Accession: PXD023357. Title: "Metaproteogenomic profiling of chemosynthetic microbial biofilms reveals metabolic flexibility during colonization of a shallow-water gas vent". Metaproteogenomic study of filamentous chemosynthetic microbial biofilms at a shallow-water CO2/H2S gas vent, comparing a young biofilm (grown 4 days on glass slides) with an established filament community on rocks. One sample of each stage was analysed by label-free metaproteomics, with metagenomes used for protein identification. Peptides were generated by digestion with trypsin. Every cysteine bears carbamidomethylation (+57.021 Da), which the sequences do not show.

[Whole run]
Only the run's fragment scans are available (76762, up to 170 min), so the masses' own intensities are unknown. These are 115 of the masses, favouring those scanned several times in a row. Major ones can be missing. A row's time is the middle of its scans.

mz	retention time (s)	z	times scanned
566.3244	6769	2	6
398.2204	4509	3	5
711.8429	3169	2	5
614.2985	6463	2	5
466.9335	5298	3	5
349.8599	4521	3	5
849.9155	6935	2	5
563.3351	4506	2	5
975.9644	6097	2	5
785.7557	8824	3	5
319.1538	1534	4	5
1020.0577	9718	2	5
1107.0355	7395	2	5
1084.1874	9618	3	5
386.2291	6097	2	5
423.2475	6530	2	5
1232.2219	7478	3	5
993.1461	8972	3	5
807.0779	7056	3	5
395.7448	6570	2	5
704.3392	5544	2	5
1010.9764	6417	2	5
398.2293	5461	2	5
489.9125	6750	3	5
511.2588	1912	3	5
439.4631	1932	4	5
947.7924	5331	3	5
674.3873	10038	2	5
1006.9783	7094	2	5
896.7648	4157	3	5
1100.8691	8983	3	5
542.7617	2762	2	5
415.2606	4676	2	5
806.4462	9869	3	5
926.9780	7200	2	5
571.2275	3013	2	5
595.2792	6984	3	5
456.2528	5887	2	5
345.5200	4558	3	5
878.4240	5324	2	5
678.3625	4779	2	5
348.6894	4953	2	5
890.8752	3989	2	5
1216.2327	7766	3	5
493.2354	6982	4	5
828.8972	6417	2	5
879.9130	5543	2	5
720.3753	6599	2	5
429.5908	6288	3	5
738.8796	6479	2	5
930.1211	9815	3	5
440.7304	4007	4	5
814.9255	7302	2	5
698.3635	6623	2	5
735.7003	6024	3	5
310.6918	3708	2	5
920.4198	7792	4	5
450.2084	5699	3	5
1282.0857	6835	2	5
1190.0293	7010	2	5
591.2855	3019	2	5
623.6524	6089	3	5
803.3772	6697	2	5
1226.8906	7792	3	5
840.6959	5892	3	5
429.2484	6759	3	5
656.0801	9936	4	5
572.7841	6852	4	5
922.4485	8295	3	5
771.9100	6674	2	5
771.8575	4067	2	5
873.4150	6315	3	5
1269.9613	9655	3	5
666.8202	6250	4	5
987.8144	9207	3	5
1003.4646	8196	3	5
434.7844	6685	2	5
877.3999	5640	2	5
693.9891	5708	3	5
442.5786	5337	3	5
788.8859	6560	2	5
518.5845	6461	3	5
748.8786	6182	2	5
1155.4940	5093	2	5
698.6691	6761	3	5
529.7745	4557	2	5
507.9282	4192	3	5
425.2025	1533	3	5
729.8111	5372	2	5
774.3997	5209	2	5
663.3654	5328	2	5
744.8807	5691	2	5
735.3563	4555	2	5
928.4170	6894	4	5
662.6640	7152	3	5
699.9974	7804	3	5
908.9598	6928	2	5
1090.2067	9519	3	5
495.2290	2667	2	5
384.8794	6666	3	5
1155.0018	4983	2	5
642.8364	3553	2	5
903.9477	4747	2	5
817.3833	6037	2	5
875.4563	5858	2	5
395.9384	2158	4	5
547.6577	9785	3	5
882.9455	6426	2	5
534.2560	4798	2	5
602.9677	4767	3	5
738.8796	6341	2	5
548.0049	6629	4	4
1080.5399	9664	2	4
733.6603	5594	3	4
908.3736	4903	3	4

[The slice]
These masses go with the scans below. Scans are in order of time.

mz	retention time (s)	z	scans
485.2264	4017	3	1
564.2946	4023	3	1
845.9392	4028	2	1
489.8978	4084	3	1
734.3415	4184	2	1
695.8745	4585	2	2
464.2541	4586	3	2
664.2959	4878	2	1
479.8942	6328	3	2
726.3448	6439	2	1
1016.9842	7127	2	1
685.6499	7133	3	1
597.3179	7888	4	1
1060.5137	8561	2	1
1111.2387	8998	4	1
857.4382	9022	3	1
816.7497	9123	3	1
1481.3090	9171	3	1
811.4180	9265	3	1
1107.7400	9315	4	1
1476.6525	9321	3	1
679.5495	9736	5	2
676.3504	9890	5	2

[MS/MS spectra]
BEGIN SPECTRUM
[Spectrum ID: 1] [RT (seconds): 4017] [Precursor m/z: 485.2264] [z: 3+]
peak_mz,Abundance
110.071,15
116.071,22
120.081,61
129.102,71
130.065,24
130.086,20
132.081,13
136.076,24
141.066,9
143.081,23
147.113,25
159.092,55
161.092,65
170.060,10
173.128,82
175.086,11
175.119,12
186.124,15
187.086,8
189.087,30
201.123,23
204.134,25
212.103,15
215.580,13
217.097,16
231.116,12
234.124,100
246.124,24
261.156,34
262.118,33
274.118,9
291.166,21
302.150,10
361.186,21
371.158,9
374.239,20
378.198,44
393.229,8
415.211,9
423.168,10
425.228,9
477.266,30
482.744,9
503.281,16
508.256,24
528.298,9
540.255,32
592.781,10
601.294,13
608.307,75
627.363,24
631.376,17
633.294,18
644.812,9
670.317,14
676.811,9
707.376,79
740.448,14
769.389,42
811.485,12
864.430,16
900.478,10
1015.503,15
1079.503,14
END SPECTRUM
Best match: TSWDDAM(+15.99)KEIGGK
Match probability: 0.99
Alternatives: n/a
Marked peaks:
ion	m/z
y1-H2O	129.102
y1-NH3	130.086
y1	147.113
Imm-W	159.092
a2	161.092
y2-H2O	186.124
b2	189.087
y2	204.134
y3	261.156
y4	374.239
y8-CH4SO^2	393.229
y8^2	425.228
y9^2	482.744
y5	503.281
y10-CH4SO^2	508.256
y10^2	540.255
y11-CH4SO^2	601.294
y6	631.376
y11^2	633.294
y12-CH4SO^2	644.812
y12^2	676.811
y9-CH4SO	900.478
y10-CH4SO	1015.503
y10	1079.503
Likely interfering peptide: NFVMVSSGK (2+), giving b2 262.118, y3 291.166, b3 361.186, y4 378.198, y5 477.266, y6 608.307, y7 707.376

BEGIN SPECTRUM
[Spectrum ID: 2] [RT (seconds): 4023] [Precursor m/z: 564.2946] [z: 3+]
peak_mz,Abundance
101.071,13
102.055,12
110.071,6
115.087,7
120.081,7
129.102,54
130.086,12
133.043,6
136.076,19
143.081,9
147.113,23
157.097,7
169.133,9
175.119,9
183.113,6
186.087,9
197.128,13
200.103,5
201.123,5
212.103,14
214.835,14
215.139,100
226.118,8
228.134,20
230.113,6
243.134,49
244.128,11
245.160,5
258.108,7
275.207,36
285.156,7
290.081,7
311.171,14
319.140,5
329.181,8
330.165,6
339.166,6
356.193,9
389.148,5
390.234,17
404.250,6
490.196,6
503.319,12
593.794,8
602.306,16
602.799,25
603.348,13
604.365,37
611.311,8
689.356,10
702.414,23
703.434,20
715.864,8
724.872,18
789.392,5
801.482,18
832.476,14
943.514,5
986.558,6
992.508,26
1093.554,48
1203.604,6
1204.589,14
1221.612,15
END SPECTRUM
Best match: LEAGVQTCEVTLDKK
Match probability: 0.99
Alternatives: n/a
Marked peaks:
ion	m/z
Imm-Q	101.071
Imm-E	102.055
y1-H2O	129.102
y1-NH3	130.086
Imm-C(cam)	133.043
y1	147.113
internal-GV	157.097
internal-VT-H2O	183.113
internal-VT	201.123
internal-QT-H2O	212.103
a2	215.139
internal-VQ	228.134
internal-QT	230.113
b2	243.134
internal-DK	244.128
internal-EAG	258.108
y2	275.207
internal-GVQ	285.156
internal-CE	290.081
internal-VQT-H2O	311.171
internal-VQT	329.181
internal-EVT	330.165
internal-AGVQ	356.193
internal-CEV	389.148
y3	390.234
internal-TCEV	490.196
y4	503.319
y10-H2O^2	602.306
y10-NH3^2	602.799
y5	604.365
y10^2	611.311
y12^2	689.356
y6	703.434
y13-H2O^2	715.864
y13^2	724.872
y14^2	789.392
y7	832.476
y8	992.508
y9	1093.554
y10-H2O	1203.604
y10-NH3	1204.589
y10	1221.612

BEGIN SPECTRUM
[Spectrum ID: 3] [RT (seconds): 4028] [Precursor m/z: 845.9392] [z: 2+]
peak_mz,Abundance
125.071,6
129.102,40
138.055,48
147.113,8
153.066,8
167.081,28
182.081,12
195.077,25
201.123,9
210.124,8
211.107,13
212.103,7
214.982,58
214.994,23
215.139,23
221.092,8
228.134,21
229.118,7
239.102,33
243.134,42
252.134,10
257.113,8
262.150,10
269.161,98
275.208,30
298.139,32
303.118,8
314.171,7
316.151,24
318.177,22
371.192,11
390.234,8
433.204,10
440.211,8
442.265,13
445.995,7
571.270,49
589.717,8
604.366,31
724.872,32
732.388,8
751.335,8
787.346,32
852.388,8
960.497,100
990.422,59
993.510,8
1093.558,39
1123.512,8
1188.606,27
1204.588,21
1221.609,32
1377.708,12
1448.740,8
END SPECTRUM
The same neutral mass as scan 2, at another charge and at about the same time. Shared peaks include scan 2's b2, y1, y2, y3, y5, y9, y10 and y13^2.
Best match: LEAGVQTCEVTLDKK
Match probability: 0.99
Alternatives: n/a
Marked peaks:
ion	m/z
y1-H2O	129.102
y1	147.113
a2	215.139
internal-AGV	228.134
b2	243.134
y2	275.208
b3	314.171
b4	371.192
y3	390.234
y5	604.366
y13^2	724.872
y9	1093.558
y10-NH3	1204.588
y10	1221.609
y12	1377.708
y13	1448.740

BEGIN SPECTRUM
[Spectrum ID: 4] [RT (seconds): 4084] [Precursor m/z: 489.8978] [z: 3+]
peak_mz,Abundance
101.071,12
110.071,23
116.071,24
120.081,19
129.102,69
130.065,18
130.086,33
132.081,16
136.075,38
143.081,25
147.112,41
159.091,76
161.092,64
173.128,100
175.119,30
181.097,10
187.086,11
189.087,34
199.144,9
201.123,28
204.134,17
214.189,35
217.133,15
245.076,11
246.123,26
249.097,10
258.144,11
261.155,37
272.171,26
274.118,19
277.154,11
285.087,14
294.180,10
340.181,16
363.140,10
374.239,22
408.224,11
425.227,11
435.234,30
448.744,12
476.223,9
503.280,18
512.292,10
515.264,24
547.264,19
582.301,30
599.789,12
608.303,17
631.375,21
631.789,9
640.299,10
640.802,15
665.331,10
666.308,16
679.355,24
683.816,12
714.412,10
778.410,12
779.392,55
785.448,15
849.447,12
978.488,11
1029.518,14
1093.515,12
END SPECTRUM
Best match: none found

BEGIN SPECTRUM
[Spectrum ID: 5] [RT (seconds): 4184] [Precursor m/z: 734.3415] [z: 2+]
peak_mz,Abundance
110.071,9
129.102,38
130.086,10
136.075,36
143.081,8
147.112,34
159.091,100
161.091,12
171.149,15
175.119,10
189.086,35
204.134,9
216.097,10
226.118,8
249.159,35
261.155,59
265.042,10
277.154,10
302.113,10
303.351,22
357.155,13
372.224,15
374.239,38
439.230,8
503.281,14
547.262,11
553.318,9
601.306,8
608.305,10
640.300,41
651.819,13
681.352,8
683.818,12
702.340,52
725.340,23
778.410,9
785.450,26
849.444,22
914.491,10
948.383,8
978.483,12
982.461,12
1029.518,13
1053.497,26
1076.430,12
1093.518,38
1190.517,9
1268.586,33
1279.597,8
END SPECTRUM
Best match: none found

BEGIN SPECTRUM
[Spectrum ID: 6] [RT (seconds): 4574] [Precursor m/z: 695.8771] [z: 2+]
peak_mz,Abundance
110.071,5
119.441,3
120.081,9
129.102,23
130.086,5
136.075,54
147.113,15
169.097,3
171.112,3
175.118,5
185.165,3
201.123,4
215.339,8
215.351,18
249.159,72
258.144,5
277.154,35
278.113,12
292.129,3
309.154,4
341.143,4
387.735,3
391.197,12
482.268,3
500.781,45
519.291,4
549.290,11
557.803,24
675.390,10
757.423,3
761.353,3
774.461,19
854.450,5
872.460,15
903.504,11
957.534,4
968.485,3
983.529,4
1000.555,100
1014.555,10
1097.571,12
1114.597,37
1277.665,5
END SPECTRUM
Best match: LYNPEVRPFQK
Match probability: 0.99
Alternatives: n/a
Marked peaks:
ion	m/z
Imm-F	120.081
y1-H2O	129.102
y1-NH3	130.086
Imm-Y	136.075
y1	147.113
a2	249.159
y2-NH3	258.144
b2	277.154
internal-YN	278.113
internal-NPE	341.143
y6^2	387.735
b3	391.197
internal-PEVR	482.268
y8^2	500.781
y4	519.291
y9-NH3^2	549.290
y9^2	557.803
y5	675.390
y6	774.461
b7-H2O	854.450
b7	872.460
y7	903.504
y8-NH3	983.529
y8	1000.555
y9-NH3	1097.571
y9	1114.597
y10	1277.665

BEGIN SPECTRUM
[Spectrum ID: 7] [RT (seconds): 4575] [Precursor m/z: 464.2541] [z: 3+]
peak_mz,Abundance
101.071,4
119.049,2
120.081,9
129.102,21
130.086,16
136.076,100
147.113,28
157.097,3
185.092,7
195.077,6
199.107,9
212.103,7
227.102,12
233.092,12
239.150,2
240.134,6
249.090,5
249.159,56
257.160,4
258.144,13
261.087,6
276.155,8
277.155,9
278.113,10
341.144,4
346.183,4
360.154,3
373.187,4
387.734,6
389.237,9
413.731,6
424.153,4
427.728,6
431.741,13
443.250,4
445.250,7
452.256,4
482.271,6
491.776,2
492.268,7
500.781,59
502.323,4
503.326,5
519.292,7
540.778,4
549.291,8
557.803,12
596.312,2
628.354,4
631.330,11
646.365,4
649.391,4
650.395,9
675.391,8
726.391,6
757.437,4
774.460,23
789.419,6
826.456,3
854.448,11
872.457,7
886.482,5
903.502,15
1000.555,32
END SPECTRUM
Same neutral mass as scan 6, at another charge and at about the same time. Shared peaks include scan 6's y4, y5, y6, y6^2, y7, y8, y8^2 and y9^2.
Best match: LYNPEVRPFQK
Match probability: 0.99
Alternatives: n/a
Marked peaks:
ion	m/z
Imm-Q	101.071
Imm-F	120.081
y1-H2O	129.102
y1-NH3	130.086
Imm-Y	136.076
y1	147.113
internal-PE-CO	199.107
internal-NP	212.103
internal-PE	227.102
a2	249.159
y2-H2O	257.160
y2-NH3	258.144
b2	277.155
internal-YN	278.113
internal-NPE	341.144
b3-H2O	373.187
y6^2	387.734
b7-H2O^2	427.728
y7-H2O^2	443.250
y7^2	452.256
internal-PEVR	482.271
y8-H2O^2	491.776
y8-NH3^2	492.268
y8^2	500.781
y4	519.292
y9-NH3^2	549.291
y9^2	557.803
y5	675.391
internal-PEVRPF	726.391
y6-NH3	757.437
y6	774.460
b7-H2O	854.448
b7	872.457
y7-NH3	886.482
y7	903.502
y8	1000.555

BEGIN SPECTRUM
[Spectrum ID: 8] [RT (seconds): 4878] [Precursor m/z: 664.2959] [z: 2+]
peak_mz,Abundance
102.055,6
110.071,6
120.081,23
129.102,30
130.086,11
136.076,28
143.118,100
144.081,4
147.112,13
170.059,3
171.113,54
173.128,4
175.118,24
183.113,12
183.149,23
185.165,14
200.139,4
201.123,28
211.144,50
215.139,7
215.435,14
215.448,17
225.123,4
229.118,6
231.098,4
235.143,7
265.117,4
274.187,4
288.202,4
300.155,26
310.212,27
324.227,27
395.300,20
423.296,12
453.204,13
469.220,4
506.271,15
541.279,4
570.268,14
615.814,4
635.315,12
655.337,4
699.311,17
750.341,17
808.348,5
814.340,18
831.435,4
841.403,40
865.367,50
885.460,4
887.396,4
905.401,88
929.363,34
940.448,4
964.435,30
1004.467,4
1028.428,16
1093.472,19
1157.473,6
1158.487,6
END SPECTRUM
Best match: GIEVDDETFM(+15.99)R
Match probability: 0.99
Alternatives: n/a
Marked peaks:
ion	m/z
Imm-E	102.055
Imm-F	120.081
a2	143.118
b2	171.113
y1	175.118
b3	300.155
y3	469.220
y4-CH4SO	506.271
y4	570.268
y5-CH4SO	635.315
y5	699.311
y6-CH4SO	750.341
y6	814.340
y7-CH4SO	865.367
y7	929.363
y8-CH4SO	964.435
y8	1028.428
y9-CH4SO	1093.472
y9	1157.473

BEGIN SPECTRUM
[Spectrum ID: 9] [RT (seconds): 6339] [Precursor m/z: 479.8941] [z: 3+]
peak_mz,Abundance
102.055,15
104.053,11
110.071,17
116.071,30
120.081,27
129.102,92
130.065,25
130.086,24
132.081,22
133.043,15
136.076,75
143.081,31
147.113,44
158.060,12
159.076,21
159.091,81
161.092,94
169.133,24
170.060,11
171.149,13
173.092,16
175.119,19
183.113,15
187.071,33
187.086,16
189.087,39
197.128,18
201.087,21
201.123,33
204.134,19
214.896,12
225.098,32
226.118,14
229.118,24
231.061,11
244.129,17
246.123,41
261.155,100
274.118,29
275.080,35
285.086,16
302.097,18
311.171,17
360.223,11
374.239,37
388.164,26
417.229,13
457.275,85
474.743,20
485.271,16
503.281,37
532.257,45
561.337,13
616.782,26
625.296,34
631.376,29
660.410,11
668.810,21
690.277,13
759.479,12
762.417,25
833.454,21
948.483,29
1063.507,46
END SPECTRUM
Relative to scan 1, this peptide measures about 16.00 Da lighter. Shared peaks include scan 1's b2, y1, y2, y3, y4, y5 and y6. Shifted by that mass, divided by the ion's charge: that scan's y8^2 to 417.229, y9^2 to 474.743, y10 to 1063.507, y10^2 to 532.257, y11^2 to 625.296.
Best match: TSWDDAMKEIGGK
Match probability: 0.99
Alternatives: n/a
Marked peaks:
ion	m/z
Imm-E	102.055
Imm-M	104.053
y1-H2O	129.102
y1-NH3	130.086
y1	147.113
internal-DA-CO	159.076
Imm-W	159.091
a2	161.092
internal-DA	187.071
b2	189.087
y2	204.134
internal-DD	231.061
y3-NH3	244.129
internal-SW-CO	246.123
y3	261.155
internal-SW	274.118
internal-DDA	302.097
y4	374.239
y8^2	417.229
y9^2	474.743
y5-H2O	485.271
y5	503.281
y10^2	532.257
y11-NH3^2	616.782
y11^2	625.296
y6	631.376
y12^2	668.810
y7	762.417
y8	833.454
y9	948.483
y10	1063.507

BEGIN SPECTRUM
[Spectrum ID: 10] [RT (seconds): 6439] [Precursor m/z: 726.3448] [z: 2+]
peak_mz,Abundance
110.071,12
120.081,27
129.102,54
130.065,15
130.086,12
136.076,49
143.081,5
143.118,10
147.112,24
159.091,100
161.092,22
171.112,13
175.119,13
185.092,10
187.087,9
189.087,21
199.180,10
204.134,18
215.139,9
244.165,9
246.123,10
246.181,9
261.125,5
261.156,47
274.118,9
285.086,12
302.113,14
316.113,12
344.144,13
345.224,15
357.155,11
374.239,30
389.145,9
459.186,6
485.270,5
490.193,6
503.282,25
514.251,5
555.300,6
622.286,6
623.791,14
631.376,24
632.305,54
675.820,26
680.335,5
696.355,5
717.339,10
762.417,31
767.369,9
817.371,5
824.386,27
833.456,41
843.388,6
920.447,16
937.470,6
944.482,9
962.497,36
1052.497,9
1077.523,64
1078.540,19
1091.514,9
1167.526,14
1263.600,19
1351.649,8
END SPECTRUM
Best match: no confident match

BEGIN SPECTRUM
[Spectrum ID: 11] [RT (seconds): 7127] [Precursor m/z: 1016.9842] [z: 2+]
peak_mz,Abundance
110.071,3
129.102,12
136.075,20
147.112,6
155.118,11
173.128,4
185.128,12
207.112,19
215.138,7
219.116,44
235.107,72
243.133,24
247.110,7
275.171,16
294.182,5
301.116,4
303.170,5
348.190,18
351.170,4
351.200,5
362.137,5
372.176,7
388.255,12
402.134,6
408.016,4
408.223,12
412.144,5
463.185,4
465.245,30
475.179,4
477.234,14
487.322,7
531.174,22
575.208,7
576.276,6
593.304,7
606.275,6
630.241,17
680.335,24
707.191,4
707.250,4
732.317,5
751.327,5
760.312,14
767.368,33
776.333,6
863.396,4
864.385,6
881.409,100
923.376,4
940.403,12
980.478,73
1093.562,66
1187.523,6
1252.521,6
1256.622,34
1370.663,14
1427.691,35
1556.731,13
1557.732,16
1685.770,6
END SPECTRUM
Best match: YAIEEGNYLVNSSQGGGFK
Match probability: 0.50
Alternatives: YALEEGNYLVNSSQGGGFK, probability 0.50
These differ only by I and L, which have the same mass.
Marked peaks, assuming the first:
ion	m/z
y1-H2O	129.102
Imm-Y	136.075
y1	147.112
internal-AI	185.128
a2	207.112
internal-IE-CO	215.138
b2	235.107
internal-IE	243.133
y2	294.182
internal-EGN	301.116
b3	348.190
y3	351.200
internal-IEE	372.176
y4	408.223
y5	465.245
b4	477.234
y6-NH3	576.276
y6	593.304
b5	606.275
y7	680.335
b7-NH3	760.312
y8	767.368
y9-H2O	863.396
y9-NH3	864.385
y9	881.409
b8-NH3	923.376
b8	940.403
y10	980.478
y11	1093.562
y12	1256.622
y13	1370.663
y14	1427.691
y15	1556.731
y15 13C	1557.732
y16	1685.770

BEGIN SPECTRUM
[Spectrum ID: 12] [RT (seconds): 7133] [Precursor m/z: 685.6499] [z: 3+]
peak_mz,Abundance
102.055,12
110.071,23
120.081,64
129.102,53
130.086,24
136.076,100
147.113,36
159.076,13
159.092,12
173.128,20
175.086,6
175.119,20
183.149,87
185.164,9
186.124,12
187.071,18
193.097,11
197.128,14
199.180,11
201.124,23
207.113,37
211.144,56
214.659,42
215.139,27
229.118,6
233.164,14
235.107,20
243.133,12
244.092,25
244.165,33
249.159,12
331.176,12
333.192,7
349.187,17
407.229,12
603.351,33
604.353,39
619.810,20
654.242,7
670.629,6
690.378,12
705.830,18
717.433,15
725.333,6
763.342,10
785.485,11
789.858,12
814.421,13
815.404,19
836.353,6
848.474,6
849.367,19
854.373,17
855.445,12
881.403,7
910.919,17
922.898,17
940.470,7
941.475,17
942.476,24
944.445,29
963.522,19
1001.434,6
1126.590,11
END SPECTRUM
Best match: unidentified

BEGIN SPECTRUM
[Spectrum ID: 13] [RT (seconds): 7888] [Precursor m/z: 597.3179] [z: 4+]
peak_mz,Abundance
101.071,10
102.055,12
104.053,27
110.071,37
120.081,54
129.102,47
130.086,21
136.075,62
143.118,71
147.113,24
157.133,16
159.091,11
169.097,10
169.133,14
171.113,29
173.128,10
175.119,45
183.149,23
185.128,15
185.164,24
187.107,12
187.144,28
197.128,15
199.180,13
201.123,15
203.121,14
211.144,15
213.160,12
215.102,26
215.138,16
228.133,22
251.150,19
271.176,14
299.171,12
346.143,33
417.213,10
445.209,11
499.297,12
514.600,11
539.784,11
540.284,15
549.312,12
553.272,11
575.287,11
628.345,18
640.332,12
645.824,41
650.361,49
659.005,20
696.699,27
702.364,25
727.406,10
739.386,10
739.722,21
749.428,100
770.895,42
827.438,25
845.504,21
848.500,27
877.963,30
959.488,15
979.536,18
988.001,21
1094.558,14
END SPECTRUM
Best match: GLGALGYTLHLPDDEDRFLKR
Match probability: 0.99
Alternatives: n/a
Marked peaks:
ion	m/z
Imm-E	102.055
Imm-H	110.071
Imm-F	120.081
Imm-Y	136.075
a2	143.118
internal-AL-CO	157.133
b2	171.113
y1	175.119
internal-LP-CO	183.149
internal-AL	185.128
internal-TL-CO	187.144
internal-TL-H2O	197.128
internal-LP	211.144
internal-TL	215.138
b3	228.133
internal-LH	251.150
a4	271.176
b4	299.171
y8^2	539.784
y10^2	645.824
y16^3	659.005
y17^3	696.699
y11^2	702.364
y19^3	739.386
y19^3 13C	739.722
y12^2	770.895
y13^2	827.438
y14^2	877.963
y15^2	959.488
y16^2	988.001

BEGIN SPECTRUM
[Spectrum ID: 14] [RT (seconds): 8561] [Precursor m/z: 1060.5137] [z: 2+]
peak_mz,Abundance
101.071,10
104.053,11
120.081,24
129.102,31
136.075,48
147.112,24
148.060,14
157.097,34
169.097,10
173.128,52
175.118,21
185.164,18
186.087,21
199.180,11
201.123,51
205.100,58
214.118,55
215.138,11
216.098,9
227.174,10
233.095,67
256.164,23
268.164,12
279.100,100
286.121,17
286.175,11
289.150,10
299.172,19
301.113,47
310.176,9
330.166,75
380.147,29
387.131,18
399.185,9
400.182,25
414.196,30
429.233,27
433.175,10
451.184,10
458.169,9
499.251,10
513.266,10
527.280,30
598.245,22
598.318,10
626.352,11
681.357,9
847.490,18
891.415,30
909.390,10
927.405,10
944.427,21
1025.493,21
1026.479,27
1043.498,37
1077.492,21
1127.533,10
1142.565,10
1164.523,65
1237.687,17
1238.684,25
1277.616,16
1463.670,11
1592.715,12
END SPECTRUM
Best match: SIEVNTNDAVVDGQLLATME via the M+1 peak
Match probability: 0.98
Alternatives: n/a
Marked peaks:
ion	m/z
Imm-Q	101.071
Imm-M	104.053
y1	148.060
a2	173.128
b2	201.123
internal-LAT-H2O	268.164
y2	279.100
internal-LAT	286.175
internal-GQL	299.172
internal-NDA	301.113
b3	330.166
y3	380.147
internal-NDAV	400.182
internal-DGQL	414.196
b4	429.233
y4-H2O	433.175
y4	451.184
b9-NH3	927.405
b9	944.427
b10-H2O	1025.493
b10-NH3	1026.479
b10	1043.498
b11	1142.565

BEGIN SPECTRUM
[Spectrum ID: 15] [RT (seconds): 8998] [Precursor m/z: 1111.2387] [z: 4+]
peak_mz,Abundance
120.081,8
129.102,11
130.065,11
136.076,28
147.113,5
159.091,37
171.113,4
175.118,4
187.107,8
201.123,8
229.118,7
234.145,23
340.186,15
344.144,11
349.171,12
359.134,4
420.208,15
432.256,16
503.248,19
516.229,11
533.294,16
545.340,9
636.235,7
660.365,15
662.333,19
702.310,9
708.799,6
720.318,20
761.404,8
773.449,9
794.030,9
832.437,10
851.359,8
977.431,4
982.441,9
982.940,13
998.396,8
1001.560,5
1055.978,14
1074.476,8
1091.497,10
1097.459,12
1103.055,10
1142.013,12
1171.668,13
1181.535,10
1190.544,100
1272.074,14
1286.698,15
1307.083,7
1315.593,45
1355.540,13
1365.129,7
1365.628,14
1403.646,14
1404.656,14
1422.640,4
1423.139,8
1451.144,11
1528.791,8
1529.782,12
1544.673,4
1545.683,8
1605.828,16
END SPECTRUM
Best match: LDDTAGFMM(+15.99)VEEWGDVSYPTAFGMEDKSPEEEAVELADSK
Match probability: 0.90
Alternatives: n/a
Marked peaks:
ion	m/z
Imm-F	120.081
y1-H2O	129.102
Imm-Y	136.076
y1	147.113
Imm-W	159.091
internal-AV	171.113
internal-VS	187.107
a2	201.123
b2	229.118
y2	234.145
b3	344.144
y3	349.171
internal-WGD	359.134
y4	420.208
b5	516.229
y5	533.294
y6	662.333
b7-H2O	702.310
b7	720.318
y7	761.404
y22^3	794.030
y8	832.437
b8	851.359
y18^2	982.441
y18^2 13C	982.940
b9	998.396
y19^2	1055.978
y20^2	1091.497
b10	1097.459
y21^2	1142.013
y22-H2O^2	1181.535
y22^2	1190.544
y23^2	1272.074
y24-NH3^2	1307.083
y24^2	1315.593
b12	1355.540
y25^2	1365.129
y25^2 13C	1365.628
y13	1403.646
y13 13C	1404.656
y26^2	1422.640
y26^2 13C	1423.139
y27^2	1451.144

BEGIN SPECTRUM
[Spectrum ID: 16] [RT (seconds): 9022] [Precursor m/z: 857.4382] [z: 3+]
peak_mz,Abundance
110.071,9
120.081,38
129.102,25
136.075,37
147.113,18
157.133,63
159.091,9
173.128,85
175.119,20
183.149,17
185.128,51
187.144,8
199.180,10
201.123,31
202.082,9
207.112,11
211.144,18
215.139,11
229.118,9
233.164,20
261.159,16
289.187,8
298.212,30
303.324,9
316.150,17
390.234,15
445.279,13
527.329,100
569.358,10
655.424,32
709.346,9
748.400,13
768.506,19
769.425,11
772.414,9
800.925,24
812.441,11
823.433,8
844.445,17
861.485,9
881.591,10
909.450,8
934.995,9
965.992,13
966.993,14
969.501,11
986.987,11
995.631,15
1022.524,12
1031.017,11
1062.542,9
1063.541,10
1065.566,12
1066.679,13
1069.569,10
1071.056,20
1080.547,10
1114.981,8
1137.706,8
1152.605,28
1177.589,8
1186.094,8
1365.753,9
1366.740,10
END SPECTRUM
Best match: SIDNPILSNHNNVSGFLNMLTAAK
Match probability: 0.99
Alternatives: n/a
Marked peaks:
ion	m/z
Imm-H	110.071
Imm-F	120.081
y1-H2O	129.102
y1	147.113
a2	173.128
b2	201.123
y3	289.187
b3	316.150
y4	390.234
y7	748.400
y8	861.485
y17^2	909.450
y18^2	965.992
y19^2	1022.524
y20-NH3^2	1062.542
y10	1065.566
y20^2	1071.056
y11	1152.605
Likely interfering peptide: SIIFIDEIHTLVGAGATSGGSM(+15.99)DAANLLKPALAR (4+), giving y1 175.119, y5 527.329, y6 655.424, y7 768.506, y8 881.591, y9 995.631, y11 1137.706

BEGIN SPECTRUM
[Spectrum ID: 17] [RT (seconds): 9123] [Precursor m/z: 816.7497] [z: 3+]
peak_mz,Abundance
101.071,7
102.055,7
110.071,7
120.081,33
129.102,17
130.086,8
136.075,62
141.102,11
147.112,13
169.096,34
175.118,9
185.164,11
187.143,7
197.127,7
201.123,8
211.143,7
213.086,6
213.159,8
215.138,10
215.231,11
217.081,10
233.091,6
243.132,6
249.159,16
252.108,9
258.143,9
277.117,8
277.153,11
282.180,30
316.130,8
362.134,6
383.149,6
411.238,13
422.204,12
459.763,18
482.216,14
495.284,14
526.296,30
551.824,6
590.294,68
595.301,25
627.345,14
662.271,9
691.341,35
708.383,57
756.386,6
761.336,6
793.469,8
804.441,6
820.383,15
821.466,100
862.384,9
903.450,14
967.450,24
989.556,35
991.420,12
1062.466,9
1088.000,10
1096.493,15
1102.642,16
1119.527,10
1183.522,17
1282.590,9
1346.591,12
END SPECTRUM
Best match: HNMVLLLPALYSEFETPAM(+15.99)QK
Match probability: 0.99
Alternatives: n/a
Marked peaks:
ion	m/z
Imm-Q	101.071
Imm-E	102.055
Imm-H	110.071
Imm-F	120.081
y1-H2O	129.102
y1-NH3	130.086
Imm-Y	136.075
internal-PA-CO	141.102
y1	147.112
internal-PA	169.096
internal-VL-CO	185.164
internal-LP	211.143
internal-VL	213.159
internal-SE	217.081
internal-LY-CO	249.159
b2	252.108
y2-NH3	258.143
internal-EF	277.117
internal-LY	277.153
internal-LPA	282.180
internal-PAM(+15.99)	316.130
b3	383.149
b7^2	411.238
y3	422.204
b8^2	459.763
b4	482.216
b9^2	495.284
y5-CH4SO	526.296
b10^2	551.824
y5	590.294
b5	595.301
y6-CH4SO	627.345
y6	691.341
b6	708.383
y7-CH4SO	756.386
a7	793.469
b7-NH3	804.441
y7	820.383
b7	821.466
y8-CH4SO	903.450
y8	967.450
b9	989.556
y9	1096.493
b10	1102.642
y10-CH4SO	1119.527
y10	1183.522
y11-CH4SO	1282.590
y11	1346.591

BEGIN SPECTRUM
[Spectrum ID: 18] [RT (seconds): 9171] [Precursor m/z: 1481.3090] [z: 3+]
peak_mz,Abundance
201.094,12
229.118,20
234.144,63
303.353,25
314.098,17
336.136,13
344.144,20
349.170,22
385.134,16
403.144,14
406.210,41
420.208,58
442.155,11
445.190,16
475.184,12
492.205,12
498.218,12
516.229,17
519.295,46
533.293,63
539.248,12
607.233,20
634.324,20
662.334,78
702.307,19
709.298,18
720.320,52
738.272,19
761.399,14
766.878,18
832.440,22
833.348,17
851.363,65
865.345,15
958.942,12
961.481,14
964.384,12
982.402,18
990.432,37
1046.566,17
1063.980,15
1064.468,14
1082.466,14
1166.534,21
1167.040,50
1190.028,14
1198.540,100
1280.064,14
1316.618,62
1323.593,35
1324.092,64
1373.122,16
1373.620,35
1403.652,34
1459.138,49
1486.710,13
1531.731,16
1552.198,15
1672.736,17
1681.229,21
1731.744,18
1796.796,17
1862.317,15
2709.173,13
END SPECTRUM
The same neutral mass as scan 15, at another charge, but 3 min later. A modification may sit on another residue here, which would move the fragments between the two sites. Recurring here: scan 15's y2, y3, y4, y5, y6, y7, y8 and y13.
Best match: LDDTAGFMMVEEWGDVSYPTAFGM(+15.99)EDKSPEEEAVELADSK
Match probability: 0.99
Alternatives: n/a
Marked peaks:
ion	m/z
b2	229.118
y2	234.144
internal-GFM	336.136
b3	344.144
y3	349.170
internal-DDTA	403.144
y4	420.208
b4	445.190
b5-H2O	498.218
b5	516.229
y5	533.293
y6	662.334
b7-H2O	702.307
b7	720.320
y7	761.399
y8	832.440
b8-H2O	833.348
b8	851.363
y9	961.481
b9-H2O	964.384
b9	982.402
y18^2	990.432
y19^2	1063.980
y22-CH4SO^2	1166.534
y22-CH4SO^2 13C	1167.040
y22-NH3^2	1190.028
y22^2	1198.540
y23^2	1280.064
y12	1316.618
y24^2	1323.593
y24^2 13C	1324.092
y25^2	1373.122
y25^2 13C	1373.620
y13	1403.652
y27^2	1459.138
y14	1531.731
y28^2	1552.198
y30-NH3^2	1672.736
y30^2	1681.229

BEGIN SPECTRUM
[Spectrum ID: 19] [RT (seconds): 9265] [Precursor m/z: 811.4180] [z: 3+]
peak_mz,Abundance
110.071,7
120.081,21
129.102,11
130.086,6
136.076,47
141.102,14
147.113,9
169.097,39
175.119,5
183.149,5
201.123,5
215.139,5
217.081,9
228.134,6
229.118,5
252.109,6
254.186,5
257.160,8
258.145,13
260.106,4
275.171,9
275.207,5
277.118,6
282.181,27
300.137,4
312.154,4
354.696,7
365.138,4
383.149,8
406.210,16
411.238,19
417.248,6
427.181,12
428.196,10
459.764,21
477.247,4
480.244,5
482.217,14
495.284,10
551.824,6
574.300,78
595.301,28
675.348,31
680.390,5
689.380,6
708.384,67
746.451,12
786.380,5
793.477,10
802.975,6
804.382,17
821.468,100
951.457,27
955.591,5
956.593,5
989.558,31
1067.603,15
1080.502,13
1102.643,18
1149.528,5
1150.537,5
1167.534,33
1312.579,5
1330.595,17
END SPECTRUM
Compared with scan 17, this peptide measures about 16.00 Da lighter. Recurring here: scan 17's b7, b7^2, b8^2, b9, b9^2, b10, b10^2 and y1. Shifted by that mass: that scan's y3 to 406.210, y5 to 574.300, y6 to 675.348, y8 to 951.457, y9 to 1080.502.
Best match: HNMVLLLPALYSEFETPAMQK
Match probability: 0.99
Alternatives: n/a
Marked peaks:
ion	m/z
Imm-H	110.071
Imm-F	120.081
y1-H2O	129.102
y1-NH3	130.086
Imm-Y	136.076
internal-PA-CO	141.102
y1	147.113
internal-PA	169.097
internal-SE	217.081
b2	252.109
y2-H2O	257.160
y2-NH3	258.145
internal-MQ	260.106
y2	275.171
internal-EF	277.118
internal-LPA	282.181
internal-PAM	300.137
b6^2	354.696
b3-H2O	365.138
b3	383.149
y3	406.210
b7^2	411.238
internal-PAMQ	428.196
b8^2	459.764
y4	477.247
b4	482.217
b9^2	495.284
b10^2	551.824
y5	574.300
b5	595.301
y6	675.348
a6	680.390
b6	708.384
y7-H2O	786.380
a7	793.477
b7	821.468
y8	951.457
b9	989.558
y9	1080.502
b10	1102.643
y10-H2O	1149.528
y10-H2O 13C	1150.537
y10	1167.534
y11-H2O	1312.579
y11	1330.595

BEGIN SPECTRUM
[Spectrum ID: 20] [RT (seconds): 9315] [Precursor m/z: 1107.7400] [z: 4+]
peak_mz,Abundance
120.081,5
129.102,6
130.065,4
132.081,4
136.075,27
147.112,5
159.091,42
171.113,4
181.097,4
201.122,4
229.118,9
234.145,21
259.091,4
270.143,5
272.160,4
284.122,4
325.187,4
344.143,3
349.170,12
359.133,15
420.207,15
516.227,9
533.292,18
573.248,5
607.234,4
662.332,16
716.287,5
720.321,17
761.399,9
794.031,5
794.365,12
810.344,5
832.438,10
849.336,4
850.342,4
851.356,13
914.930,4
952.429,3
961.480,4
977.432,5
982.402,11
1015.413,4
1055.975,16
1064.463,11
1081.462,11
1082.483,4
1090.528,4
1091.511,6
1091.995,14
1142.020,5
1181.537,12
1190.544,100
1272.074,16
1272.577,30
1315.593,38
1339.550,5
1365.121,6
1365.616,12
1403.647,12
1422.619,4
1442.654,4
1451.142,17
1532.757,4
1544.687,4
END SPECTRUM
Best match: LDDTAGFMMVEEWGDVSYPTAFGMEDKSPEEEAVELADSK via the M+2 peak
Match probability: 0.99
Alternatives: n/a
Marked peaks:
ion	m/z
Imm-F	120.081
y1-H2O	129.102
Imm-Y	136.075
y1	147.112
Imm-W	159.091
internal-AV	171.113
a2	201.122
b2	229.118
y2	234.145
internal-EE	259.091
internal-PTA	270.143
b3	344.143
y3	349.170
internal-WGD	359.133
y4	420.207
b5	516.227
y5	533.292
b6	573.248
y6	662.332
b7	720.321
y7	761.399
y22^3	794.031
y22^3 13C	794.365
y8	832.438
b8	851.356
y9	961.480
b9	982.402
y19^2	1055.975
b10	1081.462
y20-H2O^2	1082.483
y10	1090.528
y21^2	1142.020
y22-H2O^2	1181.537
y22^2	1190.544
y23^2	1272.074
y23^2 13C	1272.577
y24^2	1315.593
b12	1339.550
y25^2	1365.121
y25^2 13C	1365.616
y13	1403.647
y27^2	1451.142

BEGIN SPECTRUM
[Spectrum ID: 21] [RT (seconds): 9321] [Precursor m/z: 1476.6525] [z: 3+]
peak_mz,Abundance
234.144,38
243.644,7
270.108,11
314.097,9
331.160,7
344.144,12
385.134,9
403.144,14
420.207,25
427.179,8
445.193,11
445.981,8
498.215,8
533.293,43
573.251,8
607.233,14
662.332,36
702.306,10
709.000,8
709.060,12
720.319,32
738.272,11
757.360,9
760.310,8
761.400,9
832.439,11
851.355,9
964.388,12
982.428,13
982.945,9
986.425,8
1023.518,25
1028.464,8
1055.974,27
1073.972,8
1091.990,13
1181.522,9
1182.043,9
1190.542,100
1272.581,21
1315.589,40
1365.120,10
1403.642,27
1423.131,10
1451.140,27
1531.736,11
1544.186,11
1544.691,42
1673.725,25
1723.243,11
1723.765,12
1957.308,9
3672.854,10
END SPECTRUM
Best match: LDDTAGFMMVEEWGDVSYPTAFGMEDKSPEEEAVELADSK via the M+2 peak
Match probability: 0.98
Alternatives: n/a
Marked peaks:
ion	m/z
y2	234.144
y3-H2O	331.160
b3	344.144
internal-DDTA	403.144
y4	420.207
b4-H2O	427.179
b4	445.193
b5-H2O	498.215
y5	533.293
b6	573.251
y6	662.332
b7-H2O	702.306
b7	720.319
y14-H2O^2	757.360
y7	761.400
y8	832.439
b8	851.355
b9-H2O	964.388
y18^2	982.428
y19^2	1055.974
y22^2	1190.542
y24^2	1315.589
y25^2	1365.120
y13	1403.642
y27^2	1451.140
y14	1531.736
y28^2	1544.186
y28^2 13C	1544.691

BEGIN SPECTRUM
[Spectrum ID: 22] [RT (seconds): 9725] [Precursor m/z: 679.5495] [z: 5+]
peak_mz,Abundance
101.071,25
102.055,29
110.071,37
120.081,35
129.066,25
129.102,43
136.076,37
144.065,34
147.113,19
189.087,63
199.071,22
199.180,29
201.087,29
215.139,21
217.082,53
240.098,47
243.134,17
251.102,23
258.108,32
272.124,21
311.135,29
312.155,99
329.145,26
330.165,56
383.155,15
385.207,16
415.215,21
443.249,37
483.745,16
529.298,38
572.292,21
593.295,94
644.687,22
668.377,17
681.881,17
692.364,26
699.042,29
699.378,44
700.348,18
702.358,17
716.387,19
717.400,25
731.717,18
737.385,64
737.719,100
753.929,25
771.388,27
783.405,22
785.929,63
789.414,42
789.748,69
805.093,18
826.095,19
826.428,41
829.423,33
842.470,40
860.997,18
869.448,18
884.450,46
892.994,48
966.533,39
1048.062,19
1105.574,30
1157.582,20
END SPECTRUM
Best match: DTLIEQAEQGVDYFTIHAGLLLHHVPM(+15.99)TTK
Match probability: 0.99
Alternatives: n/a
Marked peaks:
ion	m/z
Imm-Q	101.071
Imm-E	102.055
Imm-H	110.071
Imm-F	120.081
internal-AG	129.066
y1-H2O	129.102
Imm-Y	136.076
y1	147.113
a2	189.087
b2-H2O	199.071
internal-AE	201.087
internal-TL	215.139
b2	217.082
internal-EQ-H2O	240.098
internal-IE	243.134
internal-EQ	258.108
internal-GVD	272.124
internal-EQA-H2O	311.135
b3-H2O	312.155
internal-EQA	329.145
b3	330.165
y7^2	415.215
b4	443.249
y8^2	483.745
y5-CH4SO	529.298
b5	572.292
y5	593.295
y17^3	644.687
y12^2	681.881
y6	692.364
y18^3	699.042
y18^3 13C	699.378
b6	700.348
y13^2	717.400
y19^3	737.385
y19^3 13C	737.719
y14-CH4SO^2	753.929
b7	771.388
y14^2	785.929
y21^3	789.414
y21^3 13C	789.748
y7	829.423
y15^2	842.470
y16-CH4SO^2	860.997
y16^2	892.994
y17^2	966.533
y18^2	1048.062
y19^2	1105.574

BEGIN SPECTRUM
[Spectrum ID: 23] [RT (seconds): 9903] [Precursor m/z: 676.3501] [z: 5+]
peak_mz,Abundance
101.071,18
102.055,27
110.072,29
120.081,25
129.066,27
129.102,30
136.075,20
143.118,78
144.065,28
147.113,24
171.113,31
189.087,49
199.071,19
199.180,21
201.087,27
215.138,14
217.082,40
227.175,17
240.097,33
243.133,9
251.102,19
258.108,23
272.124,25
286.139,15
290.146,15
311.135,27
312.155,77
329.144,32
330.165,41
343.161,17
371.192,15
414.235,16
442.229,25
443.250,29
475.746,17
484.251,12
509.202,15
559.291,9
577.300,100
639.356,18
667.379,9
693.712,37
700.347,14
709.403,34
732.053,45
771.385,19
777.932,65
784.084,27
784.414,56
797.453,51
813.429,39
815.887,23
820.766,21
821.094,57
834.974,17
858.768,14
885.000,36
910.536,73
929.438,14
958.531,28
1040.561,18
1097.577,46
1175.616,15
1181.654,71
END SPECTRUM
Compared with scan 22, this peptide measures about 16.00 Da lighter. Shared peaks include scan 22's b2, b3, b4, b6, b7 and y1. Shifted by that mass, divided by the ion's charge: that scan's y5 to 577.300, y7 to 813.429, y8^2 to 475.746, y13^2 to 709.403, y14^2 to 777.932.
Best match: DTLIEQAEQGVDYFTIHAGLLLHHVPMTTK
Match probability: 0.99
Alternatives: n/a
Marked peaks:
ion	m/z
Imm-Q	101.071
Imm-E	102.055
Imm-H	110.072
Imm-F	120.081
internal-AG	129.066
y1-H2O	129.102
Imm-Y	136.075
internal-GL-CO	143.118
y1	147.113
internal-GL	171.113
a2	189.087
b2-H2O	199.071
internal-LI-CO	199.180
internal-AE	201.087
internal-TL	215.138
b2	217.082
internal-LI	227.175
internal-EQ-H2O	240.097
internal-IE	243.133
internal-EQ	258.108
internal-GVD	272.124
internal-EQA-H2O	311.135
b3-H2O	312.155
internal-EQA	329.144
b3	330.165
internal-IEQ	371.192
internal-IEQA	442.229
b4	443.250
y8^2	475.746
y5-H2O	559.291
y5	577.300
y17^3	639.356
y18^3	693.712
b6	700.347
y13^2	709.403
y19^3	732.053
b7	771.385
y14^2	777.932
y21^3	784.084
y21^3 13C	784.414
y7	813.429
y16^2	885.000
y17^2	958.531
y19^2	1097.577
y21^2	1175.616

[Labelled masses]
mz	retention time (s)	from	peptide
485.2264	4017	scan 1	TSWDDAM(+15.99)KEIGGK
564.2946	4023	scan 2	LEAGVQTCEVTLDKK
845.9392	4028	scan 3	LEAGVQTCEVTLDKK
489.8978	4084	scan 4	unknown
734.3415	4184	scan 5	unknown
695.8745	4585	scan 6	LYNPEVRPFQK
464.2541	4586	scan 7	LYNPEVRPFQK
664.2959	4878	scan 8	GIEVDDETFM(+15.99)R
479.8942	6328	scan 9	TSWDDAMKEIGGK
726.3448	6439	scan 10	unknown
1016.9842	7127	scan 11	YAIEEGNYLVNSSQGGGFK (I or L uncertain)
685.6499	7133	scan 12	unknown
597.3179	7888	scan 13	GLGALGYTLHLPDDEDRFLKR
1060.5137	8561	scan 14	SIEVNTNDAVVDGQLLATME via the M+1 peak
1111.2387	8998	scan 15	LDDTAGFMM(+15.99)VEEWGDVSYPTAFGMEDKSPEEEAVELADSK
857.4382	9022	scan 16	SIDNPILSNHNNVSGFLNMLTAAK
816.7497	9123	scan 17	HNMVLLLPALYSEFETPAM(+15.99)QK
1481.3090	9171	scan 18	LDDTAGFMMVEEWGDVSYPTAFGM(+15.99)EDKSPEEEAVELADSK
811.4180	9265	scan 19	HNMVLLLPALYSEFETPAMQK
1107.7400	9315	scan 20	LDDTAGFMMVEEWGDVSYPTAFGMEDKSPEEEAVELADSK via the M+2 peak
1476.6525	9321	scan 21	LDDTAGFMMVEEWGDVSYPTAFGMEDKSPEEEAVELADSK via the M+2 peak
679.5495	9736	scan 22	DTLIEQAEQGVDYFTIHAGLLLHHVPM(+15.99)TTK
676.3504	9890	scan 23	DTLIEQAEQGVDYFTIHAGLLLHHVPMTTK